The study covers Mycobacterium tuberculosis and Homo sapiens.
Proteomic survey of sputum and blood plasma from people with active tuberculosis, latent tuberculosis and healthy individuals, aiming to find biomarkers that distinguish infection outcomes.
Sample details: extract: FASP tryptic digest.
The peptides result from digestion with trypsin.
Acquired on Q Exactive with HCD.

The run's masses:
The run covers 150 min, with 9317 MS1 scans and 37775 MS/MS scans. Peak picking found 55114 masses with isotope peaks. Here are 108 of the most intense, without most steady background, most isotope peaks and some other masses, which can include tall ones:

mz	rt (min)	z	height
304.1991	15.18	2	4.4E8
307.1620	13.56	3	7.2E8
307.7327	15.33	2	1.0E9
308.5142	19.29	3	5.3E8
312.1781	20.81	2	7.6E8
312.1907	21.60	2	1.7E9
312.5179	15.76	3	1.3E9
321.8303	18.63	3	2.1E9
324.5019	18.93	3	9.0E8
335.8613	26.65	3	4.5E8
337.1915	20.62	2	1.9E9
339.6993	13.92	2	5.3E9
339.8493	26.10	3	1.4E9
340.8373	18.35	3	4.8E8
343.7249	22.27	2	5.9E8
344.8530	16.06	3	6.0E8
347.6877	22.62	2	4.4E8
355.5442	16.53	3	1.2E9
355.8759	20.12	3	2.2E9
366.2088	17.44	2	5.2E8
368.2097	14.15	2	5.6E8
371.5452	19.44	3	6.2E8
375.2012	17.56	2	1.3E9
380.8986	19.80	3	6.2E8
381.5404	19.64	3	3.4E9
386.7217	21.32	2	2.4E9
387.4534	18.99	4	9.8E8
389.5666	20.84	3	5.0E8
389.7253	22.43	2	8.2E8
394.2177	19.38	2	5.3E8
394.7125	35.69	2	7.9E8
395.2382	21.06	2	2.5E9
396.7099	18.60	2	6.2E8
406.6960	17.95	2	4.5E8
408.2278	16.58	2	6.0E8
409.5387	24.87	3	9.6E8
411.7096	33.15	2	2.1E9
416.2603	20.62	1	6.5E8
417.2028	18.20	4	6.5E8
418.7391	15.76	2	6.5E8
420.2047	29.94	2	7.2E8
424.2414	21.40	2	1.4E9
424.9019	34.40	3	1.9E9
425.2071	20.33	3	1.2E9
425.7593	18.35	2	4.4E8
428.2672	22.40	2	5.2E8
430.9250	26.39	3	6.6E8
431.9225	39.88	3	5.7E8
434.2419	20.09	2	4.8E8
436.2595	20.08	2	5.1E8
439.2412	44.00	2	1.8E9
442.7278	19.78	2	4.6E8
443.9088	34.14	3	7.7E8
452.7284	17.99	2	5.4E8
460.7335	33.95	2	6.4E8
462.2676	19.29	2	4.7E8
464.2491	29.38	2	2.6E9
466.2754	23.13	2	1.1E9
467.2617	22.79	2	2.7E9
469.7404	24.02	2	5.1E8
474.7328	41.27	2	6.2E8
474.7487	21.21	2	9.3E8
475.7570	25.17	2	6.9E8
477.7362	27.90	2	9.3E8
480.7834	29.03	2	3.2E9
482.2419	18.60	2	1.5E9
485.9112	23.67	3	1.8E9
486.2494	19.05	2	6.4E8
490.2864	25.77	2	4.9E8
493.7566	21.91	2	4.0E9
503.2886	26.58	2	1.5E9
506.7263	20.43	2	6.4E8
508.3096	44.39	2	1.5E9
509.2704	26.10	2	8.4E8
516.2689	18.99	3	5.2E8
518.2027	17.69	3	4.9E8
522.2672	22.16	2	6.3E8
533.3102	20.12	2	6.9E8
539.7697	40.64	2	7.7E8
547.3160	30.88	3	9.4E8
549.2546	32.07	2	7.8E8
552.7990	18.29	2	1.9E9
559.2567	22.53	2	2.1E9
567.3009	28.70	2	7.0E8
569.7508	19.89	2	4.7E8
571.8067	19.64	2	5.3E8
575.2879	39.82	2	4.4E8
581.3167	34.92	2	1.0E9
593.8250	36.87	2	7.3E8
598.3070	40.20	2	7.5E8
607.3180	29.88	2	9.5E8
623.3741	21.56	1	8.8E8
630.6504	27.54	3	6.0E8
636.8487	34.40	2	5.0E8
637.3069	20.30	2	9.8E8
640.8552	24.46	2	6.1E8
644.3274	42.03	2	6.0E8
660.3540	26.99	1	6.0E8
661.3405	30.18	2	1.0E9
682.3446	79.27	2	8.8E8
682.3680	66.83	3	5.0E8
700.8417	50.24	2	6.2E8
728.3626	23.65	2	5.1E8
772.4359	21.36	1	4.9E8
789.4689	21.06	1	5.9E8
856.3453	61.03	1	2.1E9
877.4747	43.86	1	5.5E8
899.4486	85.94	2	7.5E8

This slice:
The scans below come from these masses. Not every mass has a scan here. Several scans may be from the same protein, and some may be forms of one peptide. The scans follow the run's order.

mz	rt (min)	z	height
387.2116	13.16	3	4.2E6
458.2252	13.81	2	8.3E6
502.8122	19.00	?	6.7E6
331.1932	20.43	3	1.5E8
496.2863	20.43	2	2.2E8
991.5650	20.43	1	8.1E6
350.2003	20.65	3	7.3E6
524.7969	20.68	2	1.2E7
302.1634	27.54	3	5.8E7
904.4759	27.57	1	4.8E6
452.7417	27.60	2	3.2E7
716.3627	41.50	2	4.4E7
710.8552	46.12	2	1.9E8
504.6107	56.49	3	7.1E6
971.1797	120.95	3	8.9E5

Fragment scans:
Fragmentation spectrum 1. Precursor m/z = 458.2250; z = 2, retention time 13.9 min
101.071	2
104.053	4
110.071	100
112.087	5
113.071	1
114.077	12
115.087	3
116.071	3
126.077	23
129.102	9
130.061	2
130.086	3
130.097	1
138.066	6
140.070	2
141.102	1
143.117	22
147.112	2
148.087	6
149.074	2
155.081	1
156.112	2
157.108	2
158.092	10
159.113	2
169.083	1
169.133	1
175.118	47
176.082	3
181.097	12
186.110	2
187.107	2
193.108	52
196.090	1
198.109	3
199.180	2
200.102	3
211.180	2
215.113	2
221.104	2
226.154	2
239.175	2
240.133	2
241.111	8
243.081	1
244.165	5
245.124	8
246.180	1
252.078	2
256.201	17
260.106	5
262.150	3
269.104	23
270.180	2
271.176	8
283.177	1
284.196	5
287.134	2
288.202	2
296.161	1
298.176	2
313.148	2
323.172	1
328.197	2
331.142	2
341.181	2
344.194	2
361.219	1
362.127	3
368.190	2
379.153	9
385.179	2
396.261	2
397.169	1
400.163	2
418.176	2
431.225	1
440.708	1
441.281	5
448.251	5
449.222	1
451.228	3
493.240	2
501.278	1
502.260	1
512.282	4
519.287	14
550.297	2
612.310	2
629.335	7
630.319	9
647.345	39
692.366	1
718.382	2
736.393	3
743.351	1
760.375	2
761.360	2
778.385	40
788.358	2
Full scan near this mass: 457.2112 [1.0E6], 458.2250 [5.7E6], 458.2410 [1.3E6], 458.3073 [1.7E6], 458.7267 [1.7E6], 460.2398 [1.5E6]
Candidate: HMQASVSR
Confidence: confident
Alternative assignments: -
From: Scavenger receptor cysteine-rich domain-containing protein DMBT1 (DMBT1, Q9UGM3)
Peaks accounted for: 175.118: y_1, 262.150: y_2, 361.219: y_3, 448.251: y_4, 519.287: y_5, 647.345: y_6, 778.385: y_7, 269.104: b_2, 397.169: b_3, 157.108: y_1-H2O, 158.092: y_1-NH3, 245.124: y_2-NH3, 344.194: y_3-NH3, 431.225: y_4-NH3, 501.278: y_5-H2O, 502.260: y_5-NH3, 629.335: y_6-H2O, 630.319: y_6-NH3, 760.375: y_7-H2O, 761.360: y_7-NH3, 379.153: b_3-H2O, 241.111: a_2, 449.222: precursor-H2O 2+, 159.113: internal-SV-CO, 187.107: internal-SV, 200.102: internal-QA, 260.106: internal-MQ, 287.134: internal-QAS, 331.142: internal-MQA, 418.176: internal-MQAS, 101.071: Imm-Q, 104.053: Imm-M, 110.071: Imm-H, 112.087: Imm-R-NH3

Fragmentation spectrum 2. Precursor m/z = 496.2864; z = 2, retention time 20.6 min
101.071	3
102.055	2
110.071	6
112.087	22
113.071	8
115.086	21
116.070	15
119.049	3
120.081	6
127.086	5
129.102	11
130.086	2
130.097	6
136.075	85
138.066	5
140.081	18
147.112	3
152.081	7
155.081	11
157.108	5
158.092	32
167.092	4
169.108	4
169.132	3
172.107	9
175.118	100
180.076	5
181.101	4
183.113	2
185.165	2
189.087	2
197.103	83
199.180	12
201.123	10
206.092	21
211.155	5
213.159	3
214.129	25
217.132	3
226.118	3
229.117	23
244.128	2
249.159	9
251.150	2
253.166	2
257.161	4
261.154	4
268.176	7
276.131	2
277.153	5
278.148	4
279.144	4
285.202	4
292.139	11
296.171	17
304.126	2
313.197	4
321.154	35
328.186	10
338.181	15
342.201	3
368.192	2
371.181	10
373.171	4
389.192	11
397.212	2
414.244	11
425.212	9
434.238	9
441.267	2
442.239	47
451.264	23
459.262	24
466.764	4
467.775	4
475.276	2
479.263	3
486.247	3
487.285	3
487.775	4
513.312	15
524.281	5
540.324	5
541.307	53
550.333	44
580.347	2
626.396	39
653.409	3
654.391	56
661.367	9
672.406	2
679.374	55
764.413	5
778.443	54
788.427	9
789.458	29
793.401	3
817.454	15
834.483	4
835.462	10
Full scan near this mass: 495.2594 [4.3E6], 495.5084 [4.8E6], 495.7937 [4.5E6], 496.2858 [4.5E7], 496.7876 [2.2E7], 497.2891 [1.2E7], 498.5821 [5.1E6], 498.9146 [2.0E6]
Candidate: GRVEVLYR
Confidence: confident
Alternative assignments: -
From: Scavenger receptor cysteine-rich domain-containing protein DMBT1 (DMBT1, Q9UGM3)
Peaks accounted for: 175.118: y_1, 338.181: y_2, 451.264: y_3, 550.333: y_4, 679.374: y_5, 778.443: y_6, 467.775: y_7 2+, 214.129: b_2, 313.197: b_3, 442.239: b_4, 541.307: b_5, 654.391: b_6, 817.454: b_7, 157.108: y_1-H2O, 158.092: y_1-NH3, 321.154: y_2-NH3, 434.238: y_3-NH3, 661.367: y_5-H2O, 459.262: y_7-NH3 2+, 197.103: b_2-NH3, 296.171: b_3-NH3, 425.212: b_4-NH3, 524.281: b_5-NH3, 285.202: a_3, 414.244: a_4, 513.312: a_5, 626.396: a_6, 789.458: a_7, 487.285: precursor-H2O 2+, 487.775: precursor-NH3 2+, 185.165: internal-VL-CO, 201.123: internal-VE-CO, 213.159: internal-VL, 229.117: internal-VE, 249.159: internal-LY-CO, 277.153: internal-LY, 328.186: internal-VEV, 342.201: internal-EVL, 441.267: internal-VEVL, 102.055: Imm-E, 112.087: Imm-R-NH3, 136.075: Imm-Y

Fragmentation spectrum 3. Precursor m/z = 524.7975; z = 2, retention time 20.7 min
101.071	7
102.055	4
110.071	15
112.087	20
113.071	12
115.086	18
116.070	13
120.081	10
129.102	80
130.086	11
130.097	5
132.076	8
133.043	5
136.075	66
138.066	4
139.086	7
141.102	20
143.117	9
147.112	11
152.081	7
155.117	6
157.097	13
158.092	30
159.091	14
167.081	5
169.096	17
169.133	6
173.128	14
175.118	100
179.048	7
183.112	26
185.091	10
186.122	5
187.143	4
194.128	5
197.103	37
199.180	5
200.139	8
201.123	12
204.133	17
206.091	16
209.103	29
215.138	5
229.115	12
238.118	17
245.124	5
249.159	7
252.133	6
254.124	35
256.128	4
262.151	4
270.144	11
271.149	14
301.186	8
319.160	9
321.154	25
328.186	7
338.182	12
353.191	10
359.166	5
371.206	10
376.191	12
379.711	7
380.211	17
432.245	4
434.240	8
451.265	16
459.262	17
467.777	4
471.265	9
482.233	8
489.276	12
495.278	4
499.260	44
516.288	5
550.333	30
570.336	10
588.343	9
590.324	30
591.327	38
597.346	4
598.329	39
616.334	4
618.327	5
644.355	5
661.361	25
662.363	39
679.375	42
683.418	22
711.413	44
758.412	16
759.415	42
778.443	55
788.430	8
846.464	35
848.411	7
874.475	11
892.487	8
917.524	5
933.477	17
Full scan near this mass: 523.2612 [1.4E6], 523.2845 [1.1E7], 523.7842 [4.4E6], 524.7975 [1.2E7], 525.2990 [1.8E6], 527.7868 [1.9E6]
Compared with scan 2, this peptide measures about 57.02 Da heavier. The peaks in common include that scan's y_1, y_2, y_3, y_4, y_5, y_6 and y_7 2+. Moved by the same mass: that scan's b_2 to 271.149, b_4 to 499.260, b_5 to 598.329, b_6 to 711.413, b_7 to 874.475.
Candidate: [+57.0215]-GRVEVLYR
Confidence: fairly confident
Alternative assignments: -
From: Scavenger receptor cysteine-rich domain-containing protein DMBT1 (DMBT1, Q9UGM3)
Peaks accounted for: 175.118: y_1, 338.182: y_2, 451.265: y_3, 550.333: y_4, 679.375: y_5, 778.443: y_6, 467.777: y_7 2+, 271.149: b_2, 499.260: b_4, 598.329: b_5, 711.413: b_6, 874.475: b_7, 158.092: y_1-NH3, 321.154: y_2-NH3, 434.240: y_3-NH3, 661.361: y_5-H2O, 917.524: y_7-NH3, 459.262: y_7-NH3 2+, 254.124: b_2-NH3, 353.191: b_3-NH3, 482.233: b_4-NH3, 471.265: a_4, 570.336: a_5, 683.418: a_6, 516.288: precursor-NH3 2+, 201.123: internal-VE-CO, 229.115: internal-VE, 328.186: internal-VEV, 102.055: Imm-E, 112.087: Imm-R-NH3, 136.075: Imm-Y

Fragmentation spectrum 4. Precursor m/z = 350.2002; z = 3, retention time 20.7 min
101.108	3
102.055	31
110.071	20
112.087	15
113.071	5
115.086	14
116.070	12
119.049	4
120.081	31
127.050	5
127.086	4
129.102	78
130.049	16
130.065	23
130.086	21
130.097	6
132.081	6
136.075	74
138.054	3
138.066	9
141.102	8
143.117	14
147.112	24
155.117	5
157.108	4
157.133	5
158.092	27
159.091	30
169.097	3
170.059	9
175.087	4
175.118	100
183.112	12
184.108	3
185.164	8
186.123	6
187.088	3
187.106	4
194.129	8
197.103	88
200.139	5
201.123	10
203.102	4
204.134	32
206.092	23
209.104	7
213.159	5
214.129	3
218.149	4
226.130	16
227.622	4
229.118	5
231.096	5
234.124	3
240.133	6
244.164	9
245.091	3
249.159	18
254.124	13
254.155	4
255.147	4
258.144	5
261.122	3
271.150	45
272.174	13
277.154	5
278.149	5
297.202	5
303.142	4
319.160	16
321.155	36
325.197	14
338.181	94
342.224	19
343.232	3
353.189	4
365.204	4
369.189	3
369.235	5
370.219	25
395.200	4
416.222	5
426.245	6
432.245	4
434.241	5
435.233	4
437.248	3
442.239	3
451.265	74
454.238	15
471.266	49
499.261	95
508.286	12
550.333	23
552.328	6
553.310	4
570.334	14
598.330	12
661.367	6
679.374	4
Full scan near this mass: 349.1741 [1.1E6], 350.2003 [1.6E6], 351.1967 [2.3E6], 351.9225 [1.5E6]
The same neutral mass as scan 3, at another charge and at about the same time. Shared peaks include that scan's b_2, b_4, b_5, y_1, y_2, y_3, y_4 and y_5.
Candidate: [+57.0215]-GRVEVLYR
Confidence: leaning
Alternative assignments: -
From: Scavenger receptor cysteine-rich domain-containing protein DMBT1 (DMBT1, Q9UGM3), if the peptide is right
Peaks accounted for: 175.118: y_1, 338.181: y_2, 451.265: y_3, 550.333: y_4, 679.374: y_5, 271.150: b_2, 370.219: b_3, 499.261: b_4, 598.330: b_5, 157.108: y_1-H2O, 158.092: y_1-NH3, 321.155: y_2-NH3, 434.241: y_3-NH3, 661.367: y_5-H2O, 254.124: b_2-NH3, 353.189: b_3-NH3, 342.224: a_3, 471.266: a_4, 570.334: a_5, 185.164: internal-VL-CO, 201.123: internal-VE-CO, 213.159: internal-VL, 229.118: internal-VE, 249.159: internal-LY-CO, 277.154: internal-LY, 102.055: Imm-E, 112.087: Imm-R-NH3, 136.075: Imm-Y

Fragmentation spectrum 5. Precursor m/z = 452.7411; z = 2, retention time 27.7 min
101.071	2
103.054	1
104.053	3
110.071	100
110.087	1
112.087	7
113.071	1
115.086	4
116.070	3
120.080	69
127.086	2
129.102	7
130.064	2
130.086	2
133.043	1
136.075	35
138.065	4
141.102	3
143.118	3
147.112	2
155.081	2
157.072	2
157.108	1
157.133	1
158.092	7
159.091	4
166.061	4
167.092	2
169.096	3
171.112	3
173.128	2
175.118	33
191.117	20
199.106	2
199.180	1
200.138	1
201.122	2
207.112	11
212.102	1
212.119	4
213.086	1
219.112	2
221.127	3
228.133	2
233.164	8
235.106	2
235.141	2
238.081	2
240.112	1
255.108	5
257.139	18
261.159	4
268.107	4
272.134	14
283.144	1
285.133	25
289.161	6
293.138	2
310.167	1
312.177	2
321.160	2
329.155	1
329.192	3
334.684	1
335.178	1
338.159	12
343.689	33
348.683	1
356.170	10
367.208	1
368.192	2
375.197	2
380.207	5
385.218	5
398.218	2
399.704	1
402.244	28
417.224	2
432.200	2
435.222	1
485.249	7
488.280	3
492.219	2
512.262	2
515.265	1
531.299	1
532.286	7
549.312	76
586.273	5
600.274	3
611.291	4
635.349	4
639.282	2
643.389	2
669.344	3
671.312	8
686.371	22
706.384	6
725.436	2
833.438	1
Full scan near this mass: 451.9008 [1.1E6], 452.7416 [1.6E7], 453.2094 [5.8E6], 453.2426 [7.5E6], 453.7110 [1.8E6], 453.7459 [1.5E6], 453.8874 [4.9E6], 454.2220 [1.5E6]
Candidate: AFHFLNR
Confidence: confident
Alternative assignments: -
From: Scavenger receptor cysteine-rich domain-containing protein DMBT1 (DMBT1, Q9UGM3)
Peaks accounted for: 175.118: y_1, 289.161: y_2, 402.244: y_3, 549.312: y_4, 686.371: y_5, 343.689: y_5 2+, 833.438: y_6, 417.224: y_6 2+, 219.112: b_2, 356.170: b_3, 157.108: y_1-H2O, 158.092: y_1-NH3, 272.134: y_2-NH3, 385.218: y_3-NH3, 531.299: y_4-H2O, 532.286: y_4-NH3, 669.344: y_5-NH3, 335.178: y_5-NH3 2+, 338.159: b_3-H2O, 191.117: a_2, 200.138: internal-LN-CO, 228.133: internal-LN, 233.164: internal-FL-CO, 257.139: internal-FH-CO, 261.159: internal-FL, 285.133: internal-FH, 398.218: internal-HFL, 432.200: internal-FHF, 512.262: internal-HFLN, 110.071: Imm-H, 112.087: Imm-R-NH3, 120.080: Imm-F

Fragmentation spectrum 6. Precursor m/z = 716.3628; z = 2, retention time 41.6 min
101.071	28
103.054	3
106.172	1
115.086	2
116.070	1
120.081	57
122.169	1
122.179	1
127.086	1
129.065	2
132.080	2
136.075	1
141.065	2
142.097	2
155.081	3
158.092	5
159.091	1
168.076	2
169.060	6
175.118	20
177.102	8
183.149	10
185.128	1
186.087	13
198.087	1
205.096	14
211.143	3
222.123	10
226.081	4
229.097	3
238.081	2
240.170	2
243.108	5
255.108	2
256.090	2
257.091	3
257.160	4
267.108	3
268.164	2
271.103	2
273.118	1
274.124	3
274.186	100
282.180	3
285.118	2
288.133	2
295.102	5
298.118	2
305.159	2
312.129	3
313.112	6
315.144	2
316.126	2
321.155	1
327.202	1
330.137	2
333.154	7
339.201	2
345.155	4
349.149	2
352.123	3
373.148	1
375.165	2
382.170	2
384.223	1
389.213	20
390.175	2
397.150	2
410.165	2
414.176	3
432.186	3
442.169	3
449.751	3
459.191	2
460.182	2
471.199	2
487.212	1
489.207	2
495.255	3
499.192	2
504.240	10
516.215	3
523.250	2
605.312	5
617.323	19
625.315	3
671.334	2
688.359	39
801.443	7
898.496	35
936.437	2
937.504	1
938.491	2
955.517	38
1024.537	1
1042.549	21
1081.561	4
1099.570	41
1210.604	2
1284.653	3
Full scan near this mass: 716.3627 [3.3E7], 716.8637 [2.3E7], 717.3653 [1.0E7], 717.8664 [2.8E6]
Candidate: FGQGSGPIALDDVR
Confidence: confident
Alternative assignments: -
From: Scavenger receptor cysteine-rich domain-containing protein DMBT1 (DMBT1, Q9UGM3)
Peaks accounted for: 175.118: y_1, 274.186: y_2, 389.213: y_3, 504.240: y_4, 617.323: y_5, 688.359: y_6, 801.443: y_7, 898.496: y_8, 449.751: y_8 2+, 955.517: y_9, 1042.549: y_10, 1099.570: y_11, 1284.653: y_13, 205.096: b_2, 333.154: b_3, 390.175: b_4, 158.092: y_1-NH3, 257.160: y_2-NH3, 487.212: y_4-NH3, 671.334: y_6-NH3, 937.504: y_9-H2O, 938.491: y_9-NH3, 1024.537: y_10-H2O, 1081.561: y_11-H2O, 1210.604: y_12-NH3, 605.312: y_12-H2O 2+, 315.144: b_3-H2O, 316.126: b_3-NH3, 373.148: b_4-NH3, 460.182: b_5-NH3, 516.215: b_6-H2O, 177.102: a_2, 305.159: a_3, 127.086: internal-GP-CO, 155.081: internal-GP, 183.149: internal-PI-CO, 185.128: internal-IA, 186.087: internal-GQ, 211.143: internal-PI, 243.108: internal-GQG, 255.108: internal-QGS-H2O, 268.164: internal-GPI, 273.118: internal-QGS, 282.180: internal-PIA, 330.137: internal-GQGS, 339.201: internal-GPIA, 625.315: internal-PIALDD, 101.071: Imm-Q, 120.081: Imm-F

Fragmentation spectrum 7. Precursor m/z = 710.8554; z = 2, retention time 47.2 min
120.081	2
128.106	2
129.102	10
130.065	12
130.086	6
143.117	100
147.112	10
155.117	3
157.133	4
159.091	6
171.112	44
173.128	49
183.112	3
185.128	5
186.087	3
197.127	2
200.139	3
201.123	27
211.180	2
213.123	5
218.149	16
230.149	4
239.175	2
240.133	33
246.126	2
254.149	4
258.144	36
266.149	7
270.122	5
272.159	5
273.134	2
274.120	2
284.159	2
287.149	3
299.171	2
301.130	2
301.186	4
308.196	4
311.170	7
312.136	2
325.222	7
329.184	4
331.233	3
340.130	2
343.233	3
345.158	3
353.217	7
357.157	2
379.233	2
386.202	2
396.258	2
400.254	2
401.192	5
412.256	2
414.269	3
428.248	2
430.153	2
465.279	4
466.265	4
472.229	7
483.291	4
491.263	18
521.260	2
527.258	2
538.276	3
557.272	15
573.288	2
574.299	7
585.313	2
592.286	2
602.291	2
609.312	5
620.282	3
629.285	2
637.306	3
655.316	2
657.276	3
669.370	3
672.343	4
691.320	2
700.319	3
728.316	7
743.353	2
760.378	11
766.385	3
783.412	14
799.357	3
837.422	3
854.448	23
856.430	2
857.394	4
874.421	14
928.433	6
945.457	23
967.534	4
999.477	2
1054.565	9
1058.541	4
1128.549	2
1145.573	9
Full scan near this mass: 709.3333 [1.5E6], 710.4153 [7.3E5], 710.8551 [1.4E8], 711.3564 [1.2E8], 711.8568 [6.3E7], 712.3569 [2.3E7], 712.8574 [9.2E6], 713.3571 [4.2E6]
Candidate: AVP[+15.9949]TDEARAFAEK
Confidence: tentative
Alternative assignments: -
From: Ras-related protein Rab-11B (RAB11B, Q15907) (or a close relative), if the peptide is right
Peaks accounted for: 147.112: y_1, 171.112: b_2, 284.159: b_3, 629.285: b_6, 700.319: b_7, 856.430: b_8, 1145.573: b_11, 573.288: b_11 2+, 129.102: y_1-H2O, 130.086: y_1-NH3, 258.144: y_2-H2O, 329.184: y_3-H2O, 266.149: b_3-H2O, 1128.549: b_11-NH3, 143.117: a_2, 120.081: Imm-F

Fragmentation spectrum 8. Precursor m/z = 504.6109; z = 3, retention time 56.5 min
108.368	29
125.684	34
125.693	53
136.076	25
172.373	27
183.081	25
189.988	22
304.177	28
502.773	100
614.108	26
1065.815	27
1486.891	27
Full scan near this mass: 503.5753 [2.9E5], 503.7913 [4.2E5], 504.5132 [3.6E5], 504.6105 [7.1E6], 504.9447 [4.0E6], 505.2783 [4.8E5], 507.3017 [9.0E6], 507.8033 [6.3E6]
Candidate: no confident match

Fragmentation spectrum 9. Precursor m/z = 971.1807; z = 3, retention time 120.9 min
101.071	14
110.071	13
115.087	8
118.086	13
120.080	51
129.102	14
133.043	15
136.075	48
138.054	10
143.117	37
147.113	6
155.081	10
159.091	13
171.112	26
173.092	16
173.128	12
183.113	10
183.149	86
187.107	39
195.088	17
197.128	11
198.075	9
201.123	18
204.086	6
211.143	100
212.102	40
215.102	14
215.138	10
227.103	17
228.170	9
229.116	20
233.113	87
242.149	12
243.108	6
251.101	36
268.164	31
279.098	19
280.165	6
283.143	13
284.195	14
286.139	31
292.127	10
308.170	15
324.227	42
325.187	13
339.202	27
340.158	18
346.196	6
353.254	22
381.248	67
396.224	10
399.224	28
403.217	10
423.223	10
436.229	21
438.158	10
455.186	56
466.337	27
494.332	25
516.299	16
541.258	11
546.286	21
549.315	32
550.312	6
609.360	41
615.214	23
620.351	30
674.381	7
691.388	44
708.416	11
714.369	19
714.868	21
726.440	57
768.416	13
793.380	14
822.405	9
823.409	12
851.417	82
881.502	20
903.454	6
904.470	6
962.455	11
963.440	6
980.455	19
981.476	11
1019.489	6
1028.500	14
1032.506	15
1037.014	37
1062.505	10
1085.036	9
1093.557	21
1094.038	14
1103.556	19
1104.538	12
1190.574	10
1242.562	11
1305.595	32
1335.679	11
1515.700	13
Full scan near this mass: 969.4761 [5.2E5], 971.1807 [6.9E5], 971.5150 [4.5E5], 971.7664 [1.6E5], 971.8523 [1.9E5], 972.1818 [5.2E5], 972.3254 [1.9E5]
Candidate: GHLQIAAC[+57.0215]PNQDPLQGTTGLIPLLGIDV
Confidence: confident
Alternative assignments: -
From: Superoxide dismutase [Mn], mitochondrial (SOD2, P04179)
Peaks accounted for: 118.086: y_1, 233.113: y_2, 346.196: y_3, 403.217: y_4, 516.299: y_5, 726.440: y_7, 195.088: b_2, 308.170: b_3, 436.229: b_4, 549.315: b_5, 620.351: b_6, 691.388: b_7, 851.417: b_8, 1062.505: b_10, 1190.574: b_11, 1305.595: b_12, 822.405: b_15 2+, 980.455: b_19 2+, 1037.014: b_20 2+, 1093.557: b_21 2+, 215.102: y_2-H2O, 1028.500: b_20-NH3 2+, 1085.036: b_21-NH3 2+, 284.195: internal-GLI, 286.139: internal-GID, 324.227: internal-LIP, 339.202: internal-PLQ, 340.158: internal-PNQ, 381.248: internal-GLIP, 396.224: internal-PLQG, 399.224: internal-LGID, 455.186: internal-PNQD, 494.332: internal-PLLGI, 609.360: internal-PLLGID, 101.071: Imm-Q, 110.071: Imm-H, 133.043: Imm-C(cam)

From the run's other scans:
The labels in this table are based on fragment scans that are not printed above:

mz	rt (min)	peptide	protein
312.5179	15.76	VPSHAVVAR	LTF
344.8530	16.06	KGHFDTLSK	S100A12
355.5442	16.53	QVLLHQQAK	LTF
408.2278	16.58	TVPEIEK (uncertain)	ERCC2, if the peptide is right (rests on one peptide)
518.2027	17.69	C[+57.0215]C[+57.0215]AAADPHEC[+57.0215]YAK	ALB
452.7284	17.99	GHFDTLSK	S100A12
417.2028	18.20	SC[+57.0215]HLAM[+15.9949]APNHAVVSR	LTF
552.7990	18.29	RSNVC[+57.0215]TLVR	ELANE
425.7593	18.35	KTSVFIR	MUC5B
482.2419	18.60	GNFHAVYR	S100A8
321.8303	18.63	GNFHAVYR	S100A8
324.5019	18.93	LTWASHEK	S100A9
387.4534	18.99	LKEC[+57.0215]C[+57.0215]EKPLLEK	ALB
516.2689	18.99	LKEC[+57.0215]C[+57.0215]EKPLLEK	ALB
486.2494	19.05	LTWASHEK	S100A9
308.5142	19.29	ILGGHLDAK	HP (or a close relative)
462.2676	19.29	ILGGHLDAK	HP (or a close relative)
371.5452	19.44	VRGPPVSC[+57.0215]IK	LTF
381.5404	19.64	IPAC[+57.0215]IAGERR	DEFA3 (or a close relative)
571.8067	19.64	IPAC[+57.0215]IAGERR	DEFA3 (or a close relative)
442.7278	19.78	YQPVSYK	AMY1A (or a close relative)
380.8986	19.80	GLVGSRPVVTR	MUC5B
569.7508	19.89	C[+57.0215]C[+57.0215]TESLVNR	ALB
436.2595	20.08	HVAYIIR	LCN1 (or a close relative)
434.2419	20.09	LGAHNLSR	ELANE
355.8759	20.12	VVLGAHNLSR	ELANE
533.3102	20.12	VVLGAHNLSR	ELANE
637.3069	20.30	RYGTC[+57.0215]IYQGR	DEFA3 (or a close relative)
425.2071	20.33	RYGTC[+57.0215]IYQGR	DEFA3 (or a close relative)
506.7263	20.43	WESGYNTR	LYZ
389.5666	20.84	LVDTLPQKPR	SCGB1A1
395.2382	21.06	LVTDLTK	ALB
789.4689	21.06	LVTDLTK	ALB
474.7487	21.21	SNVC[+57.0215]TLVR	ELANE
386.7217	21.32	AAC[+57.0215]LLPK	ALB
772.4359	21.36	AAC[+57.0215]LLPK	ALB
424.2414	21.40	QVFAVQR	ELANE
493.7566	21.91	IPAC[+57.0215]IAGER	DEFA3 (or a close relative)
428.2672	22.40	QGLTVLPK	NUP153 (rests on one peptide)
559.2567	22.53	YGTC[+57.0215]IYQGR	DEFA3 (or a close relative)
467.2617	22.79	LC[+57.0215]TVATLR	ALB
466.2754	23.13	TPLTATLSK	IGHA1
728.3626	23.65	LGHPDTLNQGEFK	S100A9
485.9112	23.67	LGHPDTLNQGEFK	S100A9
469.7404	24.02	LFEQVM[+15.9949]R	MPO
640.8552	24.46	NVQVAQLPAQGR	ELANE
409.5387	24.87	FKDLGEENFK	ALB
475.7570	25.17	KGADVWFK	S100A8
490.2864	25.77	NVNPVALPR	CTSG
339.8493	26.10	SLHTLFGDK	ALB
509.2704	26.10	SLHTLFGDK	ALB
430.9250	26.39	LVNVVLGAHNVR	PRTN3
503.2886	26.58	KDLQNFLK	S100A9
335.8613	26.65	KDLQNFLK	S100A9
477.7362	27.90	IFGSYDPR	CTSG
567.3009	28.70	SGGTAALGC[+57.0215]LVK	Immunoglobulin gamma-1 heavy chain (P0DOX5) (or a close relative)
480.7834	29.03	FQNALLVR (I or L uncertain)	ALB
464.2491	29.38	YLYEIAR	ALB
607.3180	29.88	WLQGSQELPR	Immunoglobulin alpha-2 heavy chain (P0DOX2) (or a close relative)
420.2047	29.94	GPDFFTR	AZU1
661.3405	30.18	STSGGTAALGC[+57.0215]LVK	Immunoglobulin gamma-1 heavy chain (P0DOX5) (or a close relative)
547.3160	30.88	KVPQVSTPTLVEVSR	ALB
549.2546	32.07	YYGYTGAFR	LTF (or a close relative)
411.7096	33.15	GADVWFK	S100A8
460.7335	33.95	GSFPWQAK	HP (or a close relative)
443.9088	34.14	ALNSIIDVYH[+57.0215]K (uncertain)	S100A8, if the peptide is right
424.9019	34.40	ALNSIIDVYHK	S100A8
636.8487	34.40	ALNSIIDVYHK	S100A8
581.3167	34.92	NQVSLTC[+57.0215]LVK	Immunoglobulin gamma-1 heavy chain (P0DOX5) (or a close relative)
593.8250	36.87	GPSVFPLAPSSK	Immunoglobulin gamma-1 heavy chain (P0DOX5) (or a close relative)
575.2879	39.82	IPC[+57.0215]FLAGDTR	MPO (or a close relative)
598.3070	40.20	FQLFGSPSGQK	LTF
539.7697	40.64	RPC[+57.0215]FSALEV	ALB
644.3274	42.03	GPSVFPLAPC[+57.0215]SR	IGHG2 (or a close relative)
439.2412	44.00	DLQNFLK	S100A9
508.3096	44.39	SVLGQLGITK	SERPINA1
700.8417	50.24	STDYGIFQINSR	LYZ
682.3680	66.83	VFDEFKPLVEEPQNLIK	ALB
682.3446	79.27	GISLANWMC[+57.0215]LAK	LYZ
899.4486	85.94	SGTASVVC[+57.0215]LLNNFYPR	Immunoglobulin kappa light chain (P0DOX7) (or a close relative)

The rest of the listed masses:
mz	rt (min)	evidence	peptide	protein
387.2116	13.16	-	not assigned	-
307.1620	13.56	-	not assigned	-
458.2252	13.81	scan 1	HMQASVSR	DMBT1
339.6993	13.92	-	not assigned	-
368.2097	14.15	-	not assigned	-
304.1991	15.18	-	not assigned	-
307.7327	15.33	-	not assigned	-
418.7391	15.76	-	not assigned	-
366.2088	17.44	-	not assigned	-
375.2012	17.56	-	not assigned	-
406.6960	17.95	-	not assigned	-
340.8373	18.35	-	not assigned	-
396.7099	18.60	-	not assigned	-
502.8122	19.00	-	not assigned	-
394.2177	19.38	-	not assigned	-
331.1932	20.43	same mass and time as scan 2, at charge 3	GRVEVLYR	DMBT1
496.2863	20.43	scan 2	GRVEVLYR	DMBT1
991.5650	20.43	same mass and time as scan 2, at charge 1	GRVEVLYR	DMBT1
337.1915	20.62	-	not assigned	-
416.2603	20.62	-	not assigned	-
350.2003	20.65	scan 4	[+57.0215]-GRVEVLYR (uncertain)	DMBT1, if the peptide is right
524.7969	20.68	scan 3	[+57.0215]-GRVEVLYR	DMBT1
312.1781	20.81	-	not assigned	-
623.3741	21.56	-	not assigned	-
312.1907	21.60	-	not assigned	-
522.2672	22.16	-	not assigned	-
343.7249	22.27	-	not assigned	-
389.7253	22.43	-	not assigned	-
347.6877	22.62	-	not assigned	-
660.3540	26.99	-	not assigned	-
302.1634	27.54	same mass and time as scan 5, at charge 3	AFHFLNR	DMBT1
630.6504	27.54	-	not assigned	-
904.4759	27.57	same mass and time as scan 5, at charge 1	AFHFLNR	DMBT1
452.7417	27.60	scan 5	AFHFLNR	DMBT1
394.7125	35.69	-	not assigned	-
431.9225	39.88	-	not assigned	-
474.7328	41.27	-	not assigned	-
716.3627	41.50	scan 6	FGQGSGPIALDDVR	DMBT1
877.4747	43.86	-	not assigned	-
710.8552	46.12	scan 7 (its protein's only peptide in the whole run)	AVP[+15.9949]TDEARAFAEK (uncertain)	RAB11B (or a close relative), if the peptide is right (rests on one peptide)
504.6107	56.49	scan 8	not assigned	-
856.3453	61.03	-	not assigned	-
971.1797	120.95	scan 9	GHLQIAAC[+57.0215]PNQDPLQGTTGLIPLLGIDV	SOD2

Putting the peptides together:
- Scans 1, 2, 3, 5 and 6: 4 peptides of Scavenger receptor cysteine-rich domain-containing protein DMBT1 (DMBT1, Q9UGM3). These scans cover residues 157-170, 245-252, 2131-2138 and 2346-2352 of its 2413 residues. Scan 4 may belong here too.